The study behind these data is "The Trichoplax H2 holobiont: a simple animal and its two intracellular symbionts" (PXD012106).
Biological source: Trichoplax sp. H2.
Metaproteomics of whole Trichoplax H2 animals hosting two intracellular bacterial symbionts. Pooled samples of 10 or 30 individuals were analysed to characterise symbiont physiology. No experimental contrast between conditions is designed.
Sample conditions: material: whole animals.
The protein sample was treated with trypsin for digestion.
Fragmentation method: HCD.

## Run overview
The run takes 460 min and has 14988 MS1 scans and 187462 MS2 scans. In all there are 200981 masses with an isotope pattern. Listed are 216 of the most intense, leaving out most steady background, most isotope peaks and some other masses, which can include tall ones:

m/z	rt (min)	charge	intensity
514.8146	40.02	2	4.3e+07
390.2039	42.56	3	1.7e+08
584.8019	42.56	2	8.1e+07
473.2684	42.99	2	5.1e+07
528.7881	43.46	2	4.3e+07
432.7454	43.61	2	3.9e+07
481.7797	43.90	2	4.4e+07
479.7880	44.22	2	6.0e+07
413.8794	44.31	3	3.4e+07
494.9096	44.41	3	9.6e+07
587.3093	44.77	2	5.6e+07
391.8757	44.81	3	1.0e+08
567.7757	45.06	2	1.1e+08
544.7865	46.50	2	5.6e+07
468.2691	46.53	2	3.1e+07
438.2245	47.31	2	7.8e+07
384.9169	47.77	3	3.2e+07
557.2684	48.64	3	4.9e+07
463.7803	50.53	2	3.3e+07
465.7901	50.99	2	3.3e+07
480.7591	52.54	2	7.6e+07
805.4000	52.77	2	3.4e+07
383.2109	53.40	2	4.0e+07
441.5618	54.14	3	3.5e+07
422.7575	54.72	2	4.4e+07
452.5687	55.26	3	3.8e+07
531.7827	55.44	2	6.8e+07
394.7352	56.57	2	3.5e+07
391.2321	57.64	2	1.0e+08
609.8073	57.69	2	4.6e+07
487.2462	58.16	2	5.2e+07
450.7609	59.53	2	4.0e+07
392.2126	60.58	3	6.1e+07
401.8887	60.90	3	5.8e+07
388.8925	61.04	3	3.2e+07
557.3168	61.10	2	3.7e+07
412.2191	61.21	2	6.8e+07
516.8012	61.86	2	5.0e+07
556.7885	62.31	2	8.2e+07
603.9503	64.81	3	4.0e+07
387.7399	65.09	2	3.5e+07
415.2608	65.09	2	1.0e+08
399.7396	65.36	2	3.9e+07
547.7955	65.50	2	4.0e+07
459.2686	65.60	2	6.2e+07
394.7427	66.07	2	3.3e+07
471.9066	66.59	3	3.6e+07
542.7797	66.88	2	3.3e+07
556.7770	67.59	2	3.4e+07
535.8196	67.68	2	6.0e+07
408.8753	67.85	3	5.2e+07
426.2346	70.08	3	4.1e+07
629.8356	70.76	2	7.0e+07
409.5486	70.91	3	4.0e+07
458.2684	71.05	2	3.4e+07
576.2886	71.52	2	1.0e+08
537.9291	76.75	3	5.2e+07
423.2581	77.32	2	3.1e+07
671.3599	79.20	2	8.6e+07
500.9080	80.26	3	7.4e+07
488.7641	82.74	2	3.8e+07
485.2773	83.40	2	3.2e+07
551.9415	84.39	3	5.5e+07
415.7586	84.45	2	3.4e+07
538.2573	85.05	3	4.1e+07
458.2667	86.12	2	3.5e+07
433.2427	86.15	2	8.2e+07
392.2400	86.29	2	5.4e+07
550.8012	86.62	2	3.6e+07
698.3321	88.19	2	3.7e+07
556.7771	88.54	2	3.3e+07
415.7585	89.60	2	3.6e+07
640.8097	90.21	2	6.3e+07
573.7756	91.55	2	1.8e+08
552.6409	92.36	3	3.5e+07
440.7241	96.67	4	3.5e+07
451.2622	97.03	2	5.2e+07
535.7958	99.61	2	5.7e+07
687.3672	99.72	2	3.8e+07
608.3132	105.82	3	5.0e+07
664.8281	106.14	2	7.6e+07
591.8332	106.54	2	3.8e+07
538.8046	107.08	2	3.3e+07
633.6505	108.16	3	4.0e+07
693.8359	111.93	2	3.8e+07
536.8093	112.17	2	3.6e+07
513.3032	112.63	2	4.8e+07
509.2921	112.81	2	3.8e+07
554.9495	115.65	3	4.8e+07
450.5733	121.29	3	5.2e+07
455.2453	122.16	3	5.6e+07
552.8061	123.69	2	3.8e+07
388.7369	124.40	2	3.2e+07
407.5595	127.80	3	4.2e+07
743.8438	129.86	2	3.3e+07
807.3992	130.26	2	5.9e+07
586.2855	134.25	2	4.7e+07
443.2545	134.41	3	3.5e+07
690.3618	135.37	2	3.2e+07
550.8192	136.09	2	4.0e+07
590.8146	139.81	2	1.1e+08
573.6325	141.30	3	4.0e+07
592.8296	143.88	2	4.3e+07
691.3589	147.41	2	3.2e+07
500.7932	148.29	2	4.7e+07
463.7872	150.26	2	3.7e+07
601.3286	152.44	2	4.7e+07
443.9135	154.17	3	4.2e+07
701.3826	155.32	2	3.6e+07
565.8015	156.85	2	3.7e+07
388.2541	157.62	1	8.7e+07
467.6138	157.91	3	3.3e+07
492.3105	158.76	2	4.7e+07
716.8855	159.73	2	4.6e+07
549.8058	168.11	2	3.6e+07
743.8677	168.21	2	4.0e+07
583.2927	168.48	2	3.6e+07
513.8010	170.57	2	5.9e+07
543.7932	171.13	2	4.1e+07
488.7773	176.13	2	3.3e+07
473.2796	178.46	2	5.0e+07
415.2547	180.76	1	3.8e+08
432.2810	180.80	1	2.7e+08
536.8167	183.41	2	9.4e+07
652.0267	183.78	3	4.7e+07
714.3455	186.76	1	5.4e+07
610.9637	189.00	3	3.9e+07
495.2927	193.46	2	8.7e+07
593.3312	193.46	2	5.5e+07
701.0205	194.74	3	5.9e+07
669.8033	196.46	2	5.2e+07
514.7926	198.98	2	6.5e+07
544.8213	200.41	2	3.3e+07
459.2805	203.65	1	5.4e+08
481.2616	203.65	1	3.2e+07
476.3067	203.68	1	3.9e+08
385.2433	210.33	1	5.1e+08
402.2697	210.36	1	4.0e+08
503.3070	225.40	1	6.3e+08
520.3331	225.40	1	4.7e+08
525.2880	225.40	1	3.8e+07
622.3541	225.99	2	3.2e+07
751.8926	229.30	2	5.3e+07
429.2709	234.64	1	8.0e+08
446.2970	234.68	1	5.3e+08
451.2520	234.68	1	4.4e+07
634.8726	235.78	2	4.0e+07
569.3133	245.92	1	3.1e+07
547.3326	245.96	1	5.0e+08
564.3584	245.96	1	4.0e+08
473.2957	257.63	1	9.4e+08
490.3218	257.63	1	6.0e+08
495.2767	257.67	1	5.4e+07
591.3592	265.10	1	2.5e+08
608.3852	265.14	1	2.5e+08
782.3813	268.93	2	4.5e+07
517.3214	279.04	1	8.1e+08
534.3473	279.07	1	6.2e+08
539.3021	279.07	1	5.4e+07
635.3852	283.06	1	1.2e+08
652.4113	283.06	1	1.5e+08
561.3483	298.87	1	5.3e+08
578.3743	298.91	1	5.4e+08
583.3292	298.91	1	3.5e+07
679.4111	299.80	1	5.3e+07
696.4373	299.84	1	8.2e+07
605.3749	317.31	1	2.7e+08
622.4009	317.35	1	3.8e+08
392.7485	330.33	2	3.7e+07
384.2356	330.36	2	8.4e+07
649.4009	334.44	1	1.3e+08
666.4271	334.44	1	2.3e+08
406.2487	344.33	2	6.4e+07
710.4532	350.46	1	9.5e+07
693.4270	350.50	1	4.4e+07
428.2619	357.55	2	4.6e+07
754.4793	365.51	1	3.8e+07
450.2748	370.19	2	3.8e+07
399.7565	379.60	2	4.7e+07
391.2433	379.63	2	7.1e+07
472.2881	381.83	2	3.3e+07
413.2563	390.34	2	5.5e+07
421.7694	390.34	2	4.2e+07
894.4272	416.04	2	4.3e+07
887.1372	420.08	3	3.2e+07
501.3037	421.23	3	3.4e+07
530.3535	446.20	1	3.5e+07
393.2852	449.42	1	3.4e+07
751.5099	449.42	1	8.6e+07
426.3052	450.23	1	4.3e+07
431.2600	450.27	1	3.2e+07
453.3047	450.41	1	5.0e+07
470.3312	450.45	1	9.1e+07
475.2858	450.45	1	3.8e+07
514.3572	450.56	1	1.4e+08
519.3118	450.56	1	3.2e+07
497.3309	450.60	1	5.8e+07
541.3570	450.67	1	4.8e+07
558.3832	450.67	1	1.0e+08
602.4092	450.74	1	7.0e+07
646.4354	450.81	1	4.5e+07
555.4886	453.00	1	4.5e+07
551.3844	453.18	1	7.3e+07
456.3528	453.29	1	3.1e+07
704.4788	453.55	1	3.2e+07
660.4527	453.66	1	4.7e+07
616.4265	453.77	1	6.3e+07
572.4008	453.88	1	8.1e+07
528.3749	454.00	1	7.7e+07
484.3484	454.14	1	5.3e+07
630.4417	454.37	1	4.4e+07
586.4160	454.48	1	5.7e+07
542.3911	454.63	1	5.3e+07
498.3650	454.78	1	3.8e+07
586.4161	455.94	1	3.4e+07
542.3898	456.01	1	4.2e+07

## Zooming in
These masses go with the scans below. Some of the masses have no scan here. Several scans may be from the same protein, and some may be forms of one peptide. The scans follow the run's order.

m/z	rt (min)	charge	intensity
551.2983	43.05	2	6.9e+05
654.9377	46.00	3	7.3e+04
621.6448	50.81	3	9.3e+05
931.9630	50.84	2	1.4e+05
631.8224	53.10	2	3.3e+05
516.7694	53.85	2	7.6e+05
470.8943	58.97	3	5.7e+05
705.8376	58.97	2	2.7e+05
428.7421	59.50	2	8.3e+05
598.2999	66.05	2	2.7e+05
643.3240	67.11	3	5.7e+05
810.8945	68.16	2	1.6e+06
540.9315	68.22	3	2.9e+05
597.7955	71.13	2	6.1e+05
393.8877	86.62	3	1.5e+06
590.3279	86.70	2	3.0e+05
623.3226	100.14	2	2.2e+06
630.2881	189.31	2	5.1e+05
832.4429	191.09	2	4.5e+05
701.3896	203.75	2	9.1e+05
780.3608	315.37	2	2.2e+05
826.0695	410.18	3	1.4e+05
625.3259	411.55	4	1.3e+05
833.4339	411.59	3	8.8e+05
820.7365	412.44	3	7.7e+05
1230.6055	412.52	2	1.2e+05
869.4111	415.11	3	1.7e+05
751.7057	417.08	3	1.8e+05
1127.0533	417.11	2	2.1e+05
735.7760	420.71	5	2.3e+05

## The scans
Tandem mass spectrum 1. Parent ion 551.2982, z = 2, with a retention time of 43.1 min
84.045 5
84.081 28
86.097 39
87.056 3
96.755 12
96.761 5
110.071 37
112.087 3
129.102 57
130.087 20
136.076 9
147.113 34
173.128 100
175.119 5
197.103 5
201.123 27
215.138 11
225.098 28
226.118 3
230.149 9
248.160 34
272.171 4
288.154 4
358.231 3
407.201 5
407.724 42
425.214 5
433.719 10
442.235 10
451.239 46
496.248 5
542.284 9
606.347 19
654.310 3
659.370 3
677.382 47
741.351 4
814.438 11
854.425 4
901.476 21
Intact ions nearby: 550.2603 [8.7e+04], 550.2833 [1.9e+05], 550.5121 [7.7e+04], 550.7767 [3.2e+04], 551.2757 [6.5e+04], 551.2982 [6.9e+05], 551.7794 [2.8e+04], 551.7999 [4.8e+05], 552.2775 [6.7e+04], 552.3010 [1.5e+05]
Peak identities: 147.11: y_1 | 248.16: y_2 | 606.35: y_6 | 677.38: y_7 | 814.44: y_8 | 407.72: y_8^2+ | 901.48: y_9 | 451.24: y_9^2+ | 201.12: b_2 | 288.15: b_3 | 425.21: b_4 | 496.25: b_5 | 741.35: b_8 | 129.10: y_1-H2O | 130.09: y_1-NH3 | 230.15: y_2-H2O | 659.37: y_7-H2O | 442.24: y_9-H2O^2+ | 407.20: b_4-H2O | 173.13: a_2 | 197.10: internal SH-CO | 215.14: internal IT | 225.10: internal SH | 84.08: immonium K-NH3 | 86.10: immonium L/I | 110.07: immonium H
Match: SISHATSGITK (almost certain)
Source protein: Nuclear cap-binding protein subunit 1 (TRIADDRAFT_54475, B3RS52, Trichoplax adhaerens)

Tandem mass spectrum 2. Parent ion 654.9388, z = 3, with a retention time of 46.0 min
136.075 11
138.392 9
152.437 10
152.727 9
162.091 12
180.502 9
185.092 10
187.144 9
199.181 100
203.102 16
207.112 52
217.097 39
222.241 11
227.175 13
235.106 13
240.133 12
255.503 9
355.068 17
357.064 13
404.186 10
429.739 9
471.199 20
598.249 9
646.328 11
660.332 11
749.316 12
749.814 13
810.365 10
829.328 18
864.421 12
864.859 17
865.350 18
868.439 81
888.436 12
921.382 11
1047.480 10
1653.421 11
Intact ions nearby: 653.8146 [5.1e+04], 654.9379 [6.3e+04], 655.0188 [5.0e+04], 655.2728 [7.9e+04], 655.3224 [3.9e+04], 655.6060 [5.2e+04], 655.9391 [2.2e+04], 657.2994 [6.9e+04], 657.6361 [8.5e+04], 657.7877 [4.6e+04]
Peak identities: 864.42: y_7 | 749.32: y_13^2+ | 829.33: y_14^2+ | 864.86: y_15^2+ | 235.11: b_2 | 865.35: b_15^2+ | 217.10: b_2-H2O | 207.11: a_2 | 749.81: y_13^2+ 13C
Match: FSAC[+57.0215]SNSEDTTDEERSK (highly likely)
Source protein: Nuclear cap-binding protein subunit 1 (TRIADDRAFT_54475, B3RS52, Trichoplax adhaerens)

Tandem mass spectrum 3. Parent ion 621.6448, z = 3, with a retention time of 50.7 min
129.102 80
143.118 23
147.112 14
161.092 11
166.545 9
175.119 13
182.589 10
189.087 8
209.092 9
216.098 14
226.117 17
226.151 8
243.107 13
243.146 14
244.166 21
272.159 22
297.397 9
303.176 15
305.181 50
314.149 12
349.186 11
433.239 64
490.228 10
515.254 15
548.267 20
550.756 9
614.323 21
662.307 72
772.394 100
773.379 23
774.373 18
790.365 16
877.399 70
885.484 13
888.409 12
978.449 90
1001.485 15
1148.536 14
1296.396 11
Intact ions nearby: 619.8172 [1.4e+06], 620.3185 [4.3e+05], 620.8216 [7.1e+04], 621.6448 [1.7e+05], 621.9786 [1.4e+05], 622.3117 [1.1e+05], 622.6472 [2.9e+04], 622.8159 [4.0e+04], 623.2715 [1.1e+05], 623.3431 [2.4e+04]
Peak identities: 147.11: y_1 | 305.18: y_3 | 433.24: y_5 | 548.27: y_6 | 662.31: y_7 | 790.37: y_8 | 877.40: y_9 | 978.45: y_10 | 243.15: b_2 | 515.25: b_5 | 614.32: b_6 | 772.39: b_8 | 885.48: b_9 | 129.10: y_1-H2O | 773.38: y_16-H2O^2+ | 226.12: b_2-NH3 | 349.19: b_7-H2O^2+ | 161.09: internal TS-CO | 189.09: internal TS | 216.10: internal TN | 243.11: internal QN | 272.16: internal TGI
Match: NKGTNVTGITSQNDGASAK (almost certain)
Source protein: SCP domain-containing protein (TRIADDRAFT_51643, B3RKD7, Trichoplax adhaerens)

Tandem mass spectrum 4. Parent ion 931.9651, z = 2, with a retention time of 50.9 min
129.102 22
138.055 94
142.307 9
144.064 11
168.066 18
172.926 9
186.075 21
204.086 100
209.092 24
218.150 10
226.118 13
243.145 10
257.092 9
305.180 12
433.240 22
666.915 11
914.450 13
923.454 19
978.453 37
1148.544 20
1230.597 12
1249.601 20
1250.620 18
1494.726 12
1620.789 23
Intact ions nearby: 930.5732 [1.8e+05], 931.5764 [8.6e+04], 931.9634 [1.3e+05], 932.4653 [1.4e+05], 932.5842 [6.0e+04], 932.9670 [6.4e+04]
The same neutral mass as scan 3, at another charge and at about the same time. The peaks in common include scan 3's b_2, y_3, y_5 and y_10.
Peak identities: 218.15: y_2 | 305.18: y_3 | 433.24: y_5 | 978.45: y_10 | 1148.54: y_12 | 1249.60: y_13 | 1620.79: y_17 | 243.15: b_2 | 129.10: y_1-H2O | 226.12: b_2-NH3 | 923.45: precursor-NH3^2+
Match: NKGTNVTGITSQNDGASAK (highly likely)
Source protein: SCP domain-containing protein (TRIADDRAFT_51643, B3RKD7, Trichoplax adhaerens)

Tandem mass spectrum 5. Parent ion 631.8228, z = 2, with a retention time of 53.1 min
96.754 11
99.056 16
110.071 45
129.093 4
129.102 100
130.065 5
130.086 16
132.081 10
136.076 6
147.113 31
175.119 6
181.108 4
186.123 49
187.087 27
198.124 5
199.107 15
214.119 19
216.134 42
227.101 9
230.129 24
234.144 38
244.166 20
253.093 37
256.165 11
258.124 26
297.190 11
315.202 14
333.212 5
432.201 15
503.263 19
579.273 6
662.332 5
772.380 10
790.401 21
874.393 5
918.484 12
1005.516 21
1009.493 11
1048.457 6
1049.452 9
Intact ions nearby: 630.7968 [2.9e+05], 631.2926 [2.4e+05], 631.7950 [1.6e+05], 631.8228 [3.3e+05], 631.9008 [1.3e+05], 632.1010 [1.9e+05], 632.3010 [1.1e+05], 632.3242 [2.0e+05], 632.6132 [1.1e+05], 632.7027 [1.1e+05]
Peak identities: nothing assigned
Match: no confident match

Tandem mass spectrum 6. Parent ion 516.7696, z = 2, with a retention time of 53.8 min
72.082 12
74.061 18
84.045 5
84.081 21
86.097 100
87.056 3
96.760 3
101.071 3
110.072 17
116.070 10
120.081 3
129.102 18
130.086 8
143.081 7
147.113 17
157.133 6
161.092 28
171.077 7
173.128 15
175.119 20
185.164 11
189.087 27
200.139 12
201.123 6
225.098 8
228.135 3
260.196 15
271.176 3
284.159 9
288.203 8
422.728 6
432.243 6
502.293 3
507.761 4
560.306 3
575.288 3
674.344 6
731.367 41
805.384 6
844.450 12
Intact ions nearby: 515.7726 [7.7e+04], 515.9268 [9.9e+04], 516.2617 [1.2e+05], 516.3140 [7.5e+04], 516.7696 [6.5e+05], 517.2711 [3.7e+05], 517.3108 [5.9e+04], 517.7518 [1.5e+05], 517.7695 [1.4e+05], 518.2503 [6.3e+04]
Peak identities: 147.11: y_1 | 260.20: y_2 | 432.24: y_4 | 560.31: y_5 | 674.34: y_6 | 731.37: y_7 | 844.45: y_8 | 422.73: y_8^2+ | 189.09: b_2 | 129.10: y_1-H2O | 130.09: y_1-NH3 | 171.08: b_2-H2O | 284.16: b_3-H2O | 74.06: a_1 | 161.09: a_2 | 507.76: precursor-H2O^2+ | 173.13: internal SL-CO | 201.12: internal SL | 84.05: immonium Q-NH3 | 84.08: immonium K-NH3 | 86.10: immonium L/I | 87.06: immonium N | 101.07: immonium Q
Match: TSLGNQGDIK (almost certain)
Source protein: SCP domain-containing protein (TRIADDRAFT_51643, B3RKD7, Trichoplax adhaerens)

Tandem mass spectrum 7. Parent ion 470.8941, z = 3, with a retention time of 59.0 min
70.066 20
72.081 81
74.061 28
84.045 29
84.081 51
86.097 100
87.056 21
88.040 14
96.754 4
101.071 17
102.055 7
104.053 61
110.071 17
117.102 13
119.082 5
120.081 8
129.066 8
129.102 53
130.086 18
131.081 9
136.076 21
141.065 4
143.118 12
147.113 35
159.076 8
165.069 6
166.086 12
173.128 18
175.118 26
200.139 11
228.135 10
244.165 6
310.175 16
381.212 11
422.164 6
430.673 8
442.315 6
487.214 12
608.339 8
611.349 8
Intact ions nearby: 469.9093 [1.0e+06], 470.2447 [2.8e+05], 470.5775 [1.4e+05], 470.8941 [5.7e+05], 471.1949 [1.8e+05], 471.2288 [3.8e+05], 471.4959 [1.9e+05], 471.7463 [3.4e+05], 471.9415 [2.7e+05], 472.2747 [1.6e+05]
Peak identities: 147.11: y_1 | 74.06: y_1^2+ | 310.18: y_2 | 381.21: y_3 | 608.34: y_5 | 487.21: b_4 | 129.10: y_1-H2O | 130.09: y_1-NH3 | 84.05: immonium E-H2O | 84.08: immonium K-NH3 | 86.10: immonium L/I | 87.06: immonium N | 88.04: immonium D | 101.07: immonium Q | 102.06: immonium E | 104.05: immonium M | 136.08: immonium Y
Match: KEDNMGQNLAYK (highly likely)
Source protein: SCP domain-containing protein (TRIADDRAFT_51643, B3RKD7, Trichoplax adhaerens)

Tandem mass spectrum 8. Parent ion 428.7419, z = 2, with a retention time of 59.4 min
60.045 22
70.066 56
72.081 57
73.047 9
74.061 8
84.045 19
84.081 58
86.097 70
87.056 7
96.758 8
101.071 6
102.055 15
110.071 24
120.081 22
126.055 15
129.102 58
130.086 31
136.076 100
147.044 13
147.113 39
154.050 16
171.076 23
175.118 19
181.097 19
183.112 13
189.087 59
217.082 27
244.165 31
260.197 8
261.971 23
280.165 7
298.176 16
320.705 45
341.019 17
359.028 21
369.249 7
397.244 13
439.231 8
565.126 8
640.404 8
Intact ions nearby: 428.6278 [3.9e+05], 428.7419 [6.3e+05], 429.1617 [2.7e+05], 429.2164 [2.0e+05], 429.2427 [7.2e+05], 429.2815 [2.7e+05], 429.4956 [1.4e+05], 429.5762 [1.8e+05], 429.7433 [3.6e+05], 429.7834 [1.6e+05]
Peak identities: 147.11: y_1 | 244.17: y_2 | 640.40: y_6 | 320.71: y_6^2+ | 217.08: b_2 | 129.10: y_1-H2O | 130.09: y_1-NH3 | 60.05: a_1 | 189.09: a_2 | 280.17: internal PTV-H2O | 298.18: internal PTV | 397.24: internal PTVV | 70.07: immonium P | 72.08: immonium V | 74.06: immonium T | 84.05: immonium E-H2O | 84.08: immonium K-NH3 | 102.06: immonium E
Match: SEPTVVPK (highly likely)
Source protein: Nuclear cap-binding protein subunit 1 (TRIADDRAFT_54475, B3RS52, Trichoplax adhaerens)

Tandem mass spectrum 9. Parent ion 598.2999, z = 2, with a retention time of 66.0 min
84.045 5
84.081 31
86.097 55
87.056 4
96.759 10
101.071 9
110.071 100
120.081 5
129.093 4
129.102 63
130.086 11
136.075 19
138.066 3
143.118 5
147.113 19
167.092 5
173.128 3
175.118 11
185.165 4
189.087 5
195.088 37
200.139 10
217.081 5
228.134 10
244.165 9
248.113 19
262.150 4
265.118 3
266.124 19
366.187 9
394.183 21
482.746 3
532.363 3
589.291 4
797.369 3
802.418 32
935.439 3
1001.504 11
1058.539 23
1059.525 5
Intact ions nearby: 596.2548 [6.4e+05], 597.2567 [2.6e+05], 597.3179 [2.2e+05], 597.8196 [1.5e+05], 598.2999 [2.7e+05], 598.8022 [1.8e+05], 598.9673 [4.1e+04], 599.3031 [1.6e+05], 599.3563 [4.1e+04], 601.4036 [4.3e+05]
Peak identities: 175.12: y_1 | 262.15: y_2 | 802.42: y_7 | 1001.50: y_9 | 1058.54: y_10 | 195.09: b_2 | 266.12: b_3 | 394.18: b_4 | 248.11: b_3-H2O | 167.09: a_2 | 366.19: a_4 | 589.29: precursor-H2O^2+ | 84.05: immonium Q-NH3 | 86.10: immonium L/I | 101.07: immonium Q | 110.07: immonium H
Match: HGAQPLGWSSR (almost certain)
Source protein: SCP domain-containing protein (TRIADDRAFT_51643, B3RKD7, Trichoplax adhaerens)

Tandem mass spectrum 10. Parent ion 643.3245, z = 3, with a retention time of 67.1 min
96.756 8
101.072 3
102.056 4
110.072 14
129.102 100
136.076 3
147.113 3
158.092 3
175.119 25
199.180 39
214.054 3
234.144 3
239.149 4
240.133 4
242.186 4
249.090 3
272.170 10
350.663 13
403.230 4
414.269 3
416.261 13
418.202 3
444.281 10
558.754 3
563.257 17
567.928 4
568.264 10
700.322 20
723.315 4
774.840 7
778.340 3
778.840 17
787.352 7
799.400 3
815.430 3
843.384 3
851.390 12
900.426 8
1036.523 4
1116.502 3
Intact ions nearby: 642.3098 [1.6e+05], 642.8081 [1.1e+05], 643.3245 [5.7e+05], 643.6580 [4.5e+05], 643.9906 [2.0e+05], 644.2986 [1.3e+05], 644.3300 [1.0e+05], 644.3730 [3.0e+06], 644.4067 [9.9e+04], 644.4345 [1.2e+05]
Peak identities: 175.12: y_1 | 403.23: y_3 | 563.26: y_4 | 700.32: y_5 | 350.66: y_5^2+ | 799.40: y_6 | 900.43: y_7 | 1116.50: y_9 | 558.75: y_9^2+ | 723.32: y_12^2+ | 787.35: y_13^2+ | 851.39: y_14^2+ | 567.93: y_14^3+ | 158.09: y_1-NH3 | 778.34: y_13-H2O^2+ | 778.84: y_13-NH3^2+ | 199.18: a_2 | 242.19: internal IK | 101.07: immonium Q | 102.06: immonium E | 110.07: immonium H
Match: LIKQEAESETVHC[+57.0215]VER (almost certain)
Source protein: Nuclear cap-binding protein subunit 1 (TRIADDRAFT_54475, B3RS52, Trichoplax adhaerens)

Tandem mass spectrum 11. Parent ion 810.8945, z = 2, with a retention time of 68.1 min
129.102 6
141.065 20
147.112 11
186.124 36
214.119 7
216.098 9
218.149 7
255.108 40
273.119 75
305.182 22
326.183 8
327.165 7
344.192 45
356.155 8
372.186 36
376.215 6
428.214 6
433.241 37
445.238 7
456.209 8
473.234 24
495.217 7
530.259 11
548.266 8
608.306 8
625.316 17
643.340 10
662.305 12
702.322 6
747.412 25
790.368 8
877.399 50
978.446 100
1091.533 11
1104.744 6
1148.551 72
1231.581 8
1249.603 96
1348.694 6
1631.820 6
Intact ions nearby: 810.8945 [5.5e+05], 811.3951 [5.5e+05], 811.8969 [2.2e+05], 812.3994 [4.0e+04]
Compared with scan 3, the neutral mass is about 242.14 Da lighter. The peaks in common include that scan's y_1, y_3, y_5, y_6, y_7, y_8, y_9 and y_10. Shifted by that mass: scan 3's b_5 to 273.12 (b_3 here), b_6 to 372.19 (b_4 here), b_8 to 530.26 (b_6 here), b_9 to 643.34 (b_7 here).
Peak identities: 147.11: y_1 | 218.15: y_2 | 305.18: y_3 | 376.22: y_4 | 433.24: y_5 | 548.27: y_6 | 662.31: y_7 | 790.37: y_8 | 877.40: y_9 | 978.45: y_10 | 1091.53: y_11 | 1148.55: y_12 | 1249.60: y_13 | 273.12: b_3 | 372.19: b_4 | 473.23: b_5 | 530.26: b_6 | 643.34: b_7 | 129.10: y_1-H2O | 1231.58: y_13-H2O | 141.07: b_2-H2O | 255.11: b_3-H2O | 456.21: b_5-NH3 | 344.19: a_4 | 445.24: a_5 | 186.12: internal NV-CO | 214.12: internal NV | 216.10: internal TN
Match: GTNVTGITSQNDGASAK (almost certain)
Source protein: SCP domain-containing protein (TRIADDRAFT_51643, B3RKD7, Trichoplax adhaerens)

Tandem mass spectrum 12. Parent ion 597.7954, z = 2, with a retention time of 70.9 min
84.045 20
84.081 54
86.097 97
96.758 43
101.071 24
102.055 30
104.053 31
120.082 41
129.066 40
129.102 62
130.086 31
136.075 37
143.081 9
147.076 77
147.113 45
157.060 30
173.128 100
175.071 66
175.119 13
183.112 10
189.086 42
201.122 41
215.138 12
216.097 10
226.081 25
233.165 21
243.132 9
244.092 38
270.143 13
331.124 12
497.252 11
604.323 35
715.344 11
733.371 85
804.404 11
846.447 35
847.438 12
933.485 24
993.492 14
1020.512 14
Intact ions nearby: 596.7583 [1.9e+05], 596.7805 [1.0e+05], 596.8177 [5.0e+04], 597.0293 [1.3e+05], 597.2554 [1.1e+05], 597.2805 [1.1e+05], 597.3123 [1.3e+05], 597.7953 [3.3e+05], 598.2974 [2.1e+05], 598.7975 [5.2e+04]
Peak identities: 147.11: y_1 | 604.32: y_5 | 733.37: y_6 | 846.45: y_7 | 933.49: y_8 | 1020.51: y_9 | 175.07: b_2 | 129.10: y_1-H2O | 130.09: y_1-NH3 | 157.06: b_2-H2O | 244.09: b_3-H2O | 331.12: b_4-H2O | 147.08: a_2 | 173.13: internal SL-CO | 183.11: internal SL-H2O | 201.12: internal SL | 215.14: internal LE-CO | 216.10: internal TN | 243.13: internal LE | 84.05: immonium E-H2O | 84.08: immonium K-NH3 | 86.10: immonium L/I | 102.06: immonium E
Match: SSSSLETNLEK (almost certain)
Source protein: Nuclear cap-binding protein subunit 1 (TRIADDRAFT_54475, B3RS52, Trichoplax adhaerens)

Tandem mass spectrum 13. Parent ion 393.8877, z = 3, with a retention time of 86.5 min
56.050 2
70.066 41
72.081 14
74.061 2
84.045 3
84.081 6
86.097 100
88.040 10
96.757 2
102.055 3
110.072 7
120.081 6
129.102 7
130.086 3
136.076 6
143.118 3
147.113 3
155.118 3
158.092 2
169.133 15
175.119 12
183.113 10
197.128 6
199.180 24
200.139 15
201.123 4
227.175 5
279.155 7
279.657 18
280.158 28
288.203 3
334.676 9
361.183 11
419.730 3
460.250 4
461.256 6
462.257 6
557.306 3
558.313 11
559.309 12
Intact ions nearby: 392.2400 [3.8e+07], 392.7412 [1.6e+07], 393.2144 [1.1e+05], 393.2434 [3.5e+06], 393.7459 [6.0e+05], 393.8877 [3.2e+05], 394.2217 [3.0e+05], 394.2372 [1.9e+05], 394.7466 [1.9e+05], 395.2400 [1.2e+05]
Peak identities: 175.12: y_1 | 288.20: y_2 | 334.68: y_5^2+ | 419.73: y_7^2+ | 280.16: y_7^3+ | 158.09: y_1-NH3 | 102.06: a_1 | 201.12: a_2 | 72.08: immonium V | 84.05: immonium E-H2O | 86.10: immonium L/I | 110.07: immonium H
Match: EVLAVHNELR (highly likely)
Source protein: SCP domain-containing protein (TRIADDRAFT_51643, B3RKD7, Trichoplax adhaerens)

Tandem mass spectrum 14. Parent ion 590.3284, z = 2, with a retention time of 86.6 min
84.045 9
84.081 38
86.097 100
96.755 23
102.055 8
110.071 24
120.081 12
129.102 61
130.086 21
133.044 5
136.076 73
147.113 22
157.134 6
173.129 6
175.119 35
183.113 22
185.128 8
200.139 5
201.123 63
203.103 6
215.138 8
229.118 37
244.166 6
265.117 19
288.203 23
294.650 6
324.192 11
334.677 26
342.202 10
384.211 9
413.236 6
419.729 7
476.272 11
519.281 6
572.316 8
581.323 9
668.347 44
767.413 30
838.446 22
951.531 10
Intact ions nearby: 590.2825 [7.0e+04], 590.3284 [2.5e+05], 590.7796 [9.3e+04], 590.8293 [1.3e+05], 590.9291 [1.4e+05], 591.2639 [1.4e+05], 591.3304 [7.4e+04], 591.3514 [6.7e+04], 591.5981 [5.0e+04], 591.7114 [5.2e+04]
Same neutral mass as scan 13, at another charge and at about the same time. Shared peaks include scan 13's y_1, y_2, y_5^2+ and y_7^2+.
Peak identities: 175.12: y_1 | 288.20: y_2 | 668.35: y_5 | 334.68: y_5^2+ | 767.41: y_6 | 384.21: y_6^2+ | 838.45: y_7 | 419.73: y_7^2+ | 951.53: y_8 | 476.27: y_8^2+ | 229.12: b_2 | 342.20: b_3 | 413.24: b_4 | 324.19: b_3-H2O | 102.06: a_1 | 201.12: a_2 | 581.32: precursor-H2O^2+ | 157.13: internal LA-CO | 185.13: internal LA | 84.05: immonium E-H2O | 86.10: immonium L/I | 110.07: immonium H
Match: EVLAVHNELR (almost certain)
Source protein: SCP domain-containing protein (TRIADDRAFT_51643, B3RKD7, Trichoplax adhaerens)

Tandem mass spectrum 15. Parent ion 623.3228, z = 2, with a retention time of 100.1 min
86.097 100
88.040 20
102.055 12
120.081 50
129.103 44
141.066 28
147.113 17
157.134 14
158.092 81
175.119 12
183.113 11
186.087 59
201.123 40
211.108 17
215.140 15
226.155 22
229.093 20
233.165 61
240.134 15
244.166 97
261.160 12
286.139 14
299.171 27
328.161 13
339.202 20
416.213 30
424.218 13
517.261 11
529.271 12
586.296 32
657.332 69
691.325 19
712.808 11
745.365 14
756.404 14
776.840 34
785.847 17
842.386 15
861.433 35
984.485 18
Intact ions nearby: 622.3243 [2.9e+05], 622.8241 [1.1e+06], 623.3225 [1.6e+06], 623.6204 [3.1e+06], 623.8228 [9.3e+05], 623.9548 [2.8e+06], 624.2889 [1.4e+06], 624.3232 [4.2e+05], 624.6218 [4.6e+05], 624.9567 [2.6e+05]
Peak identities: 147.11: y_1 | 416.21: y_4 | 517.26: y_5 | 691.33: y_7 | 861.43: y_9 | 286.14: b_3 | 129.10: y_1-H2O | 211.11: b_2-H2O | 424.22: b_5-H2O | 102.06: a_1 | 201.12: a_2 | 86.10: immonium L/I | 88.04: immonium D
Match: EVGVGISSTPDGK (almost certain)
Source protein: SCP domain-containing protein (TRIADDRAFT_51643, B3RKD7, Trichoplax adhaerens)

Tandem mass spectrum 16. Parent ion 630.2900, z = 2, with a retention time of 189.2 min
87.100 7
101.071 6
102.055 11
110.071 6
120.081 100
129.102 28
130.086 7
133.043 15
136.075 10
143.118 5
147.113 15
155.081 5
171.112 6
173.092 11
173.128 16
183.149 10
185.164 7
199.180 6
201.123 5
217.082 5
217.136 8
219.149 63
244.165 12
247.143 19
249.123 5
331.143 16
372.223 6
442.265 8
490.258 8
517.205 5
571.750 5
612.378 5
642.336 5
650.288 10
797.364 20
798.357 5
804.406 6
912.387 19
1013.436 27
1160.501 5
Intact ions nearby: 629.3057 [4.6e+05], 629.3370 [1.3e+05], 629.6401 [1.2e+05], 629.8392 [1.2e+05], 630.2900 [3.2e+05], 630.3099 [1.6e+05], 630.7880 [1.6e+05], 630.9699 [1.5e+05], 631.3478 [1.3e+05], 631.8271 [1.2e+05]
Peak identities: 490.26: y_4 | 650.29: y_5 | 797.36: y_6 | 912.39: y_7 | 1013.44: y_8 | 1160.50: y_9 | 247.14: b_2 | 571.75: y_9-H2O^2+ | 219.15: a_2 | 173.13: internal SL-CO | 201.12: internal SL | 217.08: internal TD | 249.12: internal FT | 120.08: immonium F | 133.04: immonium C(cam)
Match: VFTDFC[+57.0215]SLRD (almost certain)
Source protein: Nuclear cap-binding protein subunit 1 (TRIADDRAFT_54475, B3RS52, Trichoplax adhaerens)

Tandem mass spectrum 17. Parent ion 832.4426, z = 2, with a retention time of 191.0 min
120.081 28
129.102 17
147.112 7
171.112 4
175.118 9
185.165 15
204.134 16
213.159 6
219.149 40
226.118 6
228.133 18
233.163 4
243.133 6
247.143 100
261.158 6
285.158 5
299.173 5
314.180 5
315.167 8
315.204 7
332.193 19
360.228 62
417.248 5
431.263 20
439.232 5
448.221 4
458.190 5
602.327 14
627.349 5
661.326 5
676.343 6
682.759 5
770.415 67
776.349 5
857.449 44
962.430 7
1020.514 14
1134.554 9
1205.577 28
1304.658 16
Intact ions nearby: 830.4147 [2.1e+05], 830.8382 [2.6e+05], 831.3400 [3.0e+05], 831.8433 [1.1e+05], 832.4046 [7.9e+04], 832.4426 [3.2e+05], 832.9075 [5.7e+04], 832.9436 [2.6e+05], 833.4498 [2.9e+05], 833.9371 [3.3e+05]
Peak identities: 147.11: y_1 | 204.13: y_2 | 332.19: y_3 | 431.26: y_4 | 602.33: y_6 | 770.42: y_8 | 857.45: y_9 | 1020.51: y_10 | 1134.55: y_11 | 1205.58: y_12 | 1304.66: y_13 | 247.14: b_2 | 360.23: b_3 | 129.10: y_1-H2O | 314.18: y_3-H2O | 315.17: y_3-NH3 | 627.35: b_6-NH3 | 219.15: a_2 | 171.11: internal VA | 185.17: internal IV-CO | 213.16: internal IV | 226.12: internal PAG | 228.13: internal VQ | 233.16: internal FI-CO | 261.16: internal FI | 439.23: internal PAGNV | 448.22: internal VANY | 120.08: immonium F
Match: VFIVANYSPAGNVQGK (almost certain)
Source protein: SCP domain-containing protein (TRIADDRAFT_51643, B3RKD7, Trichoplax adhaerens)

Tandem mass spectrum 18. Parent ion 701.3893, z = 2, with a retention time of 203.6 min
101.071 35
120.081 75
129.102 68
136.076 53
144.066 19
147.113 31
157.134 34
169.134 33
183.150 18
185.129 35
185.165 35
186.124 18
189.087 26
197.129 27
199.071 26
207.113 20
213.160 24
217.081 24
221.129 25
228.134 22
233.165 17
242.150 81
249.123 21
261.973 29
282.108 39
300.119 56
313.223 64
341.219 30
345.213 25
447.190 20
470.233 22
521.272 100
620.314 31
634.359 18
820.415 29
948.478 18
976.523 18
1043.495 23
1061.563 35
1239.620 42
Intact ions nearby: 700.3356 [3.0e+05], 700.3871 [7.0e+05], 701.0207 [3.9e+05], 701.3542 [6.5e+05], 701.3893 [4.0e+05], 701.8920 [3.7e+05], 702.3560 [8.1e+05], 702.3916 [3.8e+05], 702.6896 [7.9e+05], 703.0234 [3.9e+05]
Peak identities: 147.11: y_1 | 521.27: y_4 | 634.36: y_5 | 820.42: y_7 | 948.48: y_8 | 1061.56: y_9 | 185.13: b_2 | 242.15: b_3 | 341.22: b_4 | 129.10: y_1-H2O | 157.13: a_2 | 313.22: a_4 | 228.13: internal AGV | 101.07: immonium Q | 136.08: immonium Y
Match: LAGVLQADIPNYK (almost certain)
Source protein: Nuclear cap-binding protein subunit 1 (TRIADDRAFT_54475, B3RS52, Trichoplax adhaerens)

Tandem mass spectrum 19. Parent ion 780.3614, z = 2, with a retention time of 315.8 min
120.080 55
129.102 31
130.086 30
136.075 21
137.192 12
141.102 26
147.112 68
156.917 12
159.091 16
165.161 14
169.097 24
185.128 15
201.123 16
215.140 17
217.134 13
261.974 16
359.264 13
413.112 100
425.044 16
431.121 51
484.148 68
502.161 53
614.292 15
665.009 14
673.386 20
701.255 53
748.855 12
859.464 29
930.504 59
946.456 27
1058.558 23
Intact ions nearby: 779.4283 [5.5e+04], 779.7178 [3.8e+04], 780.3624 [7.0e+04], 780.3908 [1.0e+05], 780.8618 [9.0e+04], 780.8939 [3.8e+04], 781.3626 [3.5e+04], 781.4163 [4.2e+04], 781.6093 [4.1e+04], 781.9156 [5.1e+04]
Peak identities: 147.11: y_1 | 359.26: y_3 | 673.39: y_6 | 859.46: y_7 | 930.50: y_8 | 1058.56: y_9 | 431.12: b_4 | 502.16: b_5 | 701.26: b_7 | 129.10: y_1-H2O | 130.09: y_1-NH3 | 413.11: b_4-H2O | 484.15: b_5-H2O | 159.09: immonium W
Match: C[+39.9949]ADTAQAWADQLVK (more likely than not)
Source protein: SCP domain-containing protein (TRIADDRAFT_51643, B3RKD7, Trichoplax adhaerens), if the peptide is right

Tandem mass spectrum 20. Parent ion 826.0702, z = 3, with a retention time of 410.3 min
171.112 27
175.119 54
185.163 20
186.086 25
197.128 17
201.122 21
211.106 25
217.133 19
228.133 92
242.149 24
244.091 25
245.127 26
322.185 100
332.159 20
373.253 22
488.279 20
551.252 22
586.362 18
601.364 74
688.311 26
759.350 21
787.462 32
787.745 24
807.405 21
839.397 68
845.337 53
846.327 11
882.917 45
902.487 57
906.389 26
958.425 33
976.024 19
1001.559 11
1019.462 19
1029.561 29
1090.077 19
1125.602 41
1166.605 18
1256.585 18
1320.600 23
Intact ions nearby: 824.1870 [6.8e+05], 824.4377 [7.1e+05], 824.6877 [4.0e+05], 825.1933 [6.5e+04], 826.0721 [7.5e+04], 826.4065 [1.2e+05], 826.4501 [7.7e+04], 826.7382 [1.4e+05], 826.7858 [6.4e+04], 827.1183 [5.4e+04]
Peak identities: 175.12: y_1 | 322.19: y_2 | 551.25: y_4 | 688.31: y_5 | 759.35: y_6 | 906.39: y_7 | 1019.46: y_8 | 1320.60: y_11 | 839.40: y_14^2+ | 882.92: y_15^2+ | 171.11: b_2 | 242.15: b_3 | 1256.59: y_11-CH4SO | 807.41: y_14-CH4SO^2+ | 332.16: internal SPF
Match: GIANENLSPFLSDVLM[+15.9949]AHNDFR (almost certain)
Source protein: SCP domain-containing protein (TRIADDRAFT_51643, B3RKD7, Trichoplax adhaerens)

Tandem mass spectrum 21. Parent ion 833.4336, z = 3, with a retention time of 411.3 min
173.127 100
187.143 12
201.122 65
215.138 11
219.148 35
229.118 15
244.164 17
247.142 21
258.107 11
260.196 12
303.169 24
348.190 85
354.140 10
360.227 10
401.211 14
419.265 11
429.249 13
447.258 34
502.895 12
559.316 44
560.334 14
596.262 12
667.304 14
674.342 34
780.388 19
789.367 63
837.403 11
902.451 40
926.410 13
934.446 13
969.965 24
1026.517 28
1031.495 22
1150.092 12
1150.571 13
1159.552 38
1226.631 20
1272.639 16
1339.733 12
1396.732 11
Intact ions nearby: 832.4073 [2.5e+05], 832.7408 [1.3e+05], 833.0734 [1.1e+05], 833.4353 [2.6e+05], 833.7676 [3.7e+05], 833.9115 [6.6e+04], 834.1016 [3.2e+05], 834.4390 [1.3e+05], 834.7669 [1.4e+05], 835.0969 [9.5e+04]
Peak identities: 260.20: y_2 | 559.32: y_5 | 674.34: y_6 | 789.37: y_7 | 902.45: y_8 | 1031.50: y_9 | 1159.55: y_11 | 1272.64: y_12 | 934.45: y_17^2+ | 969.97: y_18^2+ | 1026.52: y_19^2+ | 201.12: b_2 | 348.19: b_3 | 447.26: b_4 | 560.33: b_5 | 1226.63: b_11 | 1339.73: b_12 | 1396.73: b_13 | 429.25: b_4-H2O | 173.13: a_2 | 419.27: a_4 | 219.15: internal FV-CO | 229.12: internal LD | 247.14: internal FV | 258.11: internal GAE | 354.14: internal ESH | 360.23: internal LFV
Match: SLFVLAIESHELGAELDDGNQIK (more likely than not)

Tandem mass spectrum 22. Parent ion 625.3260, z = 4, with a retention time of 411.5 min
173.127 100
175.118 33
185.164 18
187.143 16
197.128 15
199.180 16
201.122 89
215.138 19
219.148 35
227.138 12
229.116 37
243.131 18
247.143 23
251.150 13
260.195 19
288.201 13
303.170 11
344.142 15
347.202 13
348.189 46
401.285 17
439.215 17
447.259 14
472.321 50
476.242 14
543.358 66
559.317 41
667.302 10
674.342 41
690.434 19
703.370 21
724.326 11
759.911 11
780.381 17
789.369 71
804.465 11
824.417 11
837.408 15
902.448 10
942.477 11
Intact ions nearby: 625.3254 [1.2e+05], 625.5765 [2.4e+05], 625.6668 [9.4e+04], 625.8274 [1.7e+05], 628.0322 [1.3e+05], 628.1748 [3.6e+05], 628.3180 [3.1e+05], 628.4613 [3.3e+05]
Peak identities: 260.20: y_2 | 559.32: y_5 | 674.34: y_6 | 789.37: y_7 | 902.45: y_8 | 201.12: b_2 | 348.19: b_3 | 447.26: b_4 | 173.13: a_2 | 215.14: internal IE-CO | 219.15: internal FV-CO | 229.12: internal LD | 243.13: internal IE | 247.14: internal FV | 344.14: internal LDD
Match: SLFVLAIESHELGAELDDGNQIK (about even)

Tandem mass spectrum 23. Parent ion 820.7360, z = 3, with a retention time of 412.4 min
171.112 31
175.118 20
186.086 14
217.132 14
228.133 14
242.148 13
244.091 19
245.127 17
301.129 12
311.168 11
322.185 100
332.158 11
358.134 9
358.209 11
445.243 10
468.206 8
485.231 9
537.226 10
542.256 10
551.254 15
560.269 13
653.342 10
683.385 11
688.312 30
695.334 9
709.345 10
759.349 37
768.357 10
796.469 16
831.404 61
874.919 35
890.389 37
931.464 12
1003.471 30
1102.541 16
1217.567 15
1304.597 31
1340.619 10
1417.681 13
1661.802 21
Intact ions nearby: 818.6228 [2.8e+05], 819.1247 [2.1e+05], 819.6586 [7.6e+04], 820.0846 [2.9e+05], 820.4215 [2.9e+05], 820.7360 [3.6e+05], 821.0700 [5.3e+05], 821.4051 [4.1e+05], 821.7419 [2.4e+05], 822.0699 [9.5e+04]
Compared with scan 20, this peptide measures about 16.00 Da lighter. Recurring here: scan 20's b_2, b_3, y_1, y_2, y_4, y_5 and y_6. Moved by the same mass, divided by the ion's charge: scan 20's y_7 to 890.39, y_8 to 1003.47, y_11 to 1304.60, y_14^2+ to 831.40, y_15^2+ to 874.92.
Peak identities: 175.12: y_1 | 322.19: y_2 | 551.25: y_4 | 688.31: y_5 | 759.35: y_6 | 890.39: y_7 | 1003.47: y_8 | 1102.54: y_9 | 1217.57: y_10 | 1304.60: y_11 | 1417.68: y_12 | 709.35: y_12^2+ | 1661.80: y_14 | 831.40: y_14^2+ | 874.92: y_15^2+ | 931.46: y_16^2+ | 171.11: b_2 | 242.15: b_3 | 485.23: b_5 | 468.21: b_5-NH3 | 695.33: b_7-NH3 | 186.09: internal AN | 217.13: internal PF-CO | 228.13: internal NL | 244.09: internal NE | 245.13: internal PF | 332.16: internal SPF | 358.13: internal NEN | 358.21: internal PFL | 445.24: internal LSPF | 560.27: internal PFLSD
Match: GIANENLSPFLSDVLMAHNDFR (almost certain)
Source protein: SCP domain-containing protein (TRIADDRAFT_51643, B3RKD7, Trichoplax adhaerens)

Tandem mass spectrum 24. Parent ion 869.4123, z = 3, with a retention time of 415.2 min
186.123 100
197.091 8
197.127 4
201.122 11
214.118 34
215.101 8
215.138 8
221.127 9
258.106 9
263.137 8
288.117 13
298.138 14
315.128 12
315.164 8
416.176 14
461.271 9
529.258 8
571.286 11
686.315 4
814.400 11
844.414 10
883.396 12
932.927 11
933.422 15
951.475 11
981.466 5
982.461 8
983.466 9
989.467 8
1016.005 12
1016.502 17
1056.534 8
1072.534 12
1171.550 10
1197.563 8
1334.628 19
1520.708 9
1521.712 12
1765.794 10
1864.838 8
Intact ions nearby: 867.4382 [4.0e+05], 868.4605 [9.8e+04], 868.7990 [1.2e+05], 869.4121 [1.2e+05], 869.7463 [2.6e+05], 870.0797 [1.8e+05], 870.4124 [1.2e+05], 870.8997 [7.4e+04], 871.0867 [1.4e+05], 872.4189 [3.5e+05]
Peak identities: 571.29: y_4 | 686.32: y_5 | 814.40: y_6 | 1056.53: y_8 | 1171.55: y_9 | 1334.63: y_10 | 1520.71: y_11 | 1765.79: y_13 | 883.40: y_13^2+ | 1864.84: y_14 | 932.93: y_14^2+ | 989.47: y_15^2+ | 214.12: b_2 | 315.16: b_3 | 197.09: b_2-NH3 | 298.14: b_3-NH3 | 186.12: a_2 | 201.12: internal VT | 258.11: internal EQ | 288.12: internal TGE | 315.13: internal GEQ | 416.18: internal TGEQ | 933.42: y_14^2+ 13C | 1521.71: y_11 13C
Match: NVTGEQIVNMWYDEIKDYNFK (almost certain)
Source protein: SCP domain-containing protein (TRIADDRAFT_51643, B3RKD7, Trichoplax adhaerens)

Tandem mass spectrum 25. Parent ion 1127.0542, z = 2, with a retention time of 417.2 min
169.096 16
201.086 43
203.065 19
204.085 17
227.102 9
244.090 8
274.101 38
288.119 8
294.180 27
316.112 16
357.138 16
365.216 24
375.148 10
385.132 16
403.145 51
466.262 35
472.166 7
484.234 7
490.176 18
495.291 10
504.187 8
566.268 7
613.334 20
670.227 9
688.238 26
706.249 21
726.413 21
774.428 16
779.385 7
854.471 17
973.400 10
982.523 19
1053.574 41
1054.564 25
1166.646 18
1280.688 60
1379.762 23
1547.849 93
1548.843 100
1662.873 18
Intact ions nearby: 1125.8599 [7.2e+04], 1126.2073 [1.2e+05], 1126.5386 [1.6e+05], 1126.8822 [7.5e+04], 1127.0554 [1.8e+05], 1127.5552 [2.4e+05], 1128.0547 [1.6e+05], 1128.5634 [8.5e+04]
Peak identities: 294.18: y_2 | 365.22: y_3 | 466.26: y_4 | 613.33: y_5 | 726.41: y_6 | 854.47: y_7 | 982.52: y_8 | 1053.57: y_9 | 1166.65: y_10 | 1280.69: y_11 | 1379.76: y_12 | 1547.85: y_14 | 774.43: y_14^2+ | 1662.87: y_15 | 203.07: b_2 | 274.10: b_3 | 403.15: b_4 | 490.18: b_5 | 706.25: b_7 | 973.40: b_10 | 385.13: b_4-H2O | 472.17: b_5-H2O | 688.24: b_7-H2O | 375.15: a_4 | 169.10: internal PA | 201.09: internal AE | 288.12: internal AES | 316.11: internal DAE | 495.29: internal PAVNL | 1548.84: y_14 13C
Match: SDAESTDPAVNLAQQLFTAFK (almost certain)
Source protein: Nuclear cap-binding protein subunit 1 (TRIADDRAFT_54475, B3RS52, Trichoplax adhaerens)

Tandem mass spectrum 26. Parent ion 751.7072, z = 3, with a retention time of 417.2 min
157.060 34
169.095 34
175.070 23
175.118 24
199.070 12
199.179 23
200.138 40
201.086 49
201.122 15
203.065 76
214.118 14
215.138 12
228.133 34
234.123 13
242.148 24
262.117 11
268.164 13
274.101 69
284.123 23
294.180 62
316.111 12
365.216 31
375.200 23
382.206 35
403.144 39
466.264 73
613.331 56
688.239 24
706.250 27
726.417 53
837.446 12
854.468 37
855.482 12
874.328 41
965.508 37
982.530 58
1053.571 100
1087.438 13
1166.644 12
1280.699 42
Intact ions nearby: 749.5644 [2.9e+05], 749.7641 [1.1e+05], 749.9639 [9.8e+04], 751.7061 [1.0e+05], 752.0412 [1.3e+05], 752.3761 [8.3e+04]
Same neutral mass as scan 25, in a different charge state and at about the same time. Recurring here: scan 25's y_4, y_5, y_6, y_7, y_8, y_9, y_10 and y_11.
Peak identities: 294.18: y_2 | 365.22: y_3 | 466.26: y_4 | 613.33: y_5 | 726.42: y_6 | 854.47: y_7 | 982.53: y_8 | 1053.57: y_9 | 1166.64: y_10 | 1280.70: y_11 | 203.07: b_2 | 274.10: b_3 | 403.14: b_4 | 706.25: b_7 | 874.33: b_9 | 1087.44: b_11 | 837.45: y_7-NH3 | 965.51: y_8-NH3 | 688.24: b_7-H2O | 175.07: a_2 | 169.10: internal PA | 200.14: internal NL-CO | 201.09: internal AE | 214.12: internal VN | 228.13: internal NL | 242.15: internal QL | 268.16: internal PAV | 284.12: internal DPA | 316.11: internal DAE | 382.21: internal PAVN
Match: SDAESTDPAVNLAQQLFTAFK (almost certain)
Source protein: Nuclear cap-binding protein subunit 1 (TRIADDRAFT_54475, B3RS52, Trichoplax adhaerens)

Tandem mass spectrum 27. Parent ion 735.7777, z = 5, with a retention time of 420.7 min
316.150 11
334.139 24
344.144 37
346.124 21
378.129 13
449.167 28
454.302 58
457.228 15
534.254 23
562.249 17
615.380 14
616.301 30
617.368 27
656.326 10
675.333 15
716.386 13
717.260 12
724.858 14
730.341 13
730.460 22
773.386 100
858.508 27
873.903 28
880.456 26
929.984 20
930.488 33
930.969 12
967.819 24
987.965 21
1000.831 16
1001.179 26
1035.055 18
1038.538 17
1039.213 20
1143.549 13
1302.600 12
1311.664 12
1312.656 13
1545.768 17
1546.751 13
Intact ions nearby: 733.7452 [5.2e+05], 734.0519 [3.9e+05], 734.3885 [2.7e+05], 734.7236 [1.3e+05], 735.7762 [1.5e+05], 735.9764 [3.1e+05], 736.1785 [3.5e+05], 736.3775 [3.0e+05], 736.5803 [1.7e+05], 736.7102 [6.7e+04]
Peak identities: 454.30: y_4 | 617.37: y_5 | 730.46: y_6 | 1311.66: y_11 | 656.33: y_11^2+ | 724.86: y_12^2+ | 1545.77: y_13 | 773.39: y_13^2+ | 880.46: y_15^2+ | 929.98: y_16^2+ | 1035.06: y_18^2+ | 967.82: y_25^3+ | 1000.83: y_26^3+ | 1038.54: y_27^3+ | 334.14: b_3 | 449.17: b_4 | 562.25: b_5 | 675.33: b_6 | 730.34: b_13^2+ | 534.25: a_5 | 344.14: internal DDI | 378.13: internal FDD | 457.23: internal DDIL | 717.26: internal PHHDDD | 930.49: y_16^2+ 13C | 1312.66: y_11 13C
Match: AFDDILVNAFDHTFPIVTIPHHDDDVIYPLPK (highly likely)
Source protein: Nuclear cap-binding protein subunit 1 (TRIADDRAFT_54475, B3RS52, Trichoplax adhaerens)

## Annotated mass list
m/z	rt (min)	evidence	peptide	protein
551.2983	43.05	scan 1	SISHATSGITK	Nuclear cap-binding protein subunit 1 (B3RS52)
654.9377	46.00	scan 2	FSAC[+57.0215]SNSEDTTDEERSK	Nuclear cap-binding protein subunit 1 (B3RS52)
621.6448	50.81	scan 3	NKGTNVTGITSQNDGASAK	SCP domain-containing protein (B3RKD7)
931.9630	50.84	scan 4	NKGTNVTGITSQNDGASAK	SCP domain-containing protein (B3RKD7)
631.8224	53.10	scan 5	not assigned	-
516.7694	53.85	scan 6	TSLGNQGDIK	SCP domain-containing protein (B3RKD7)
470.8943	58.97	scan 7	KEDNMGQNLAYK	SCP domain-containing protein (B3RKD7)
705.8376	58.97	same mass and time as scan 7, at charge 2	KEDNMGQNLAYK	SCP domain-containing protein (B3RKD7)
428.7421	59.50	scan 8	SEPTVVPK	Nuclear cap-binding protein subunit 1 (B3RS52)
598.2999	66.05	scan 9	HGAQPLGWSSR	SCP domain-containing protein (B3RKD7)
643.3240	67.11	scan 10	LIKQEAESETVHC[+57.0215]VER	Nuclear cap-binding protein subunit 1 (B3RS52)
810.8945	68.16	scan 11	GTNVTGITSQNDGASAK	SCP domain-containing protein (B3RKD7)
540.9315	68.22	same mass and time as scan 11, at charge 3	GTNVTGITSQNDGASAK	SCP domain-containing protein (B3RKD7)
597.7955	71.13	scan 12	SSSSLETNLEK	Nuclear cap-binding protein subunit 1 (B3RS52)
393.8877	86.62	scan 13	EVLAVHNELR	SCP domain-containing protein (B3RKD7)
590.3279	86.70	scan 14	EVLAVHNELR	SCP domain-containing protein (B3RKD7)
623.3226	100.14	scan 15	EVGVGISSTPDGK	SCP domain-containing protein (B3RKD7)
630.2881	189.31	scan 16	VFTDFC[+57.0215]SLRD	Nuclear cap-binding protein subunit 1 (B3RS52)
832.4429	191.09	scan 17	VFIVANYSPAGNVQGK	SCP domain-containing protein (B3RKD7)
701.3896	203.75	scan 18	LAGVLQADIPNYK	Nuclear cap-binding protein subunit 1 (B3RS52)
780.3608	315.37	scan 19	C[+39.9949]ADTAQAWADQLVK (uncertain)	SCP domain-containing protein (B3RKD7), if the peptide is right
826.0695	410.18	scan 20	GIANENLSPFLSDVLM[+15.9949]AHNDFR	SCP domain-containing protein (B3RKD7)
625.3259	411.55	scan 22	SLFVLAIESHELGAELDDGNQIK (only a guess)	-
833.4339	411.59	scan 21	SLFVLAIESHELGAELDDGNQIK (uncertain)	-
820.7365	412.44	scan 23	GIANENLSPFLSDVLMAHNDFR	SCP domain-containing protein (B3RKD7)
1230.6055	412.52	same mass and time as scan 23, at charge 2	GIANENLSPFLSDVLMAHNDFR	SCP domain-containing protein (B3RKD7)
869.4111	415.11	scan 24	NVTGEQIVNMWYDEIKDYNFK	SCP domain-containing protein (B3RKD7)
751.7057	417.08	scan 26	SDAESTDPAVNLAQQLFTAFK	Nuclear cap-binding protein subunit 1 (B3RS52)
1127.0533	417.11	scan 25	SDAESTDPAVNLAQQLFTAFK	Nuclear cap-binding protein subunit 1 (B3RS52)
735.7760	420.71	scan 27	AFDDILVNAFDHTFPIVTIPHHDDDVIYPLPK	Nuclear cap-binding protein subunit 1 (B3RS52)

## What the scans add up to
- Scans 1, 2, 8, 10, 12, 16, 18, 25, 26 and 27: 9 peptides of Nuclear cap-binding protein subunit 1 (TRIADDRAFT_54475, B3RS52, Trichoplax adhaerens). These scans cover residues 46-69, 259-290, 295-310, 381-388, 488-508, 554-564, 662-678 and 769-778 of its 778 residues.
- Scans 3, 4, 6, 7, 9, 11, 13, 14, 15, 17, 20, 23 and 24: 10 peptides of SCP domain-containing protein (TRIADDRAFT_51643, B3RKD7, Trichoplax adhaerens). These scans cover residues 22-31, 84-104, 125-137, 275-284, 336-351, 373-391, 405-426, 429-439 and 461-472 of its 771 residues. Scan 19 may belong here too.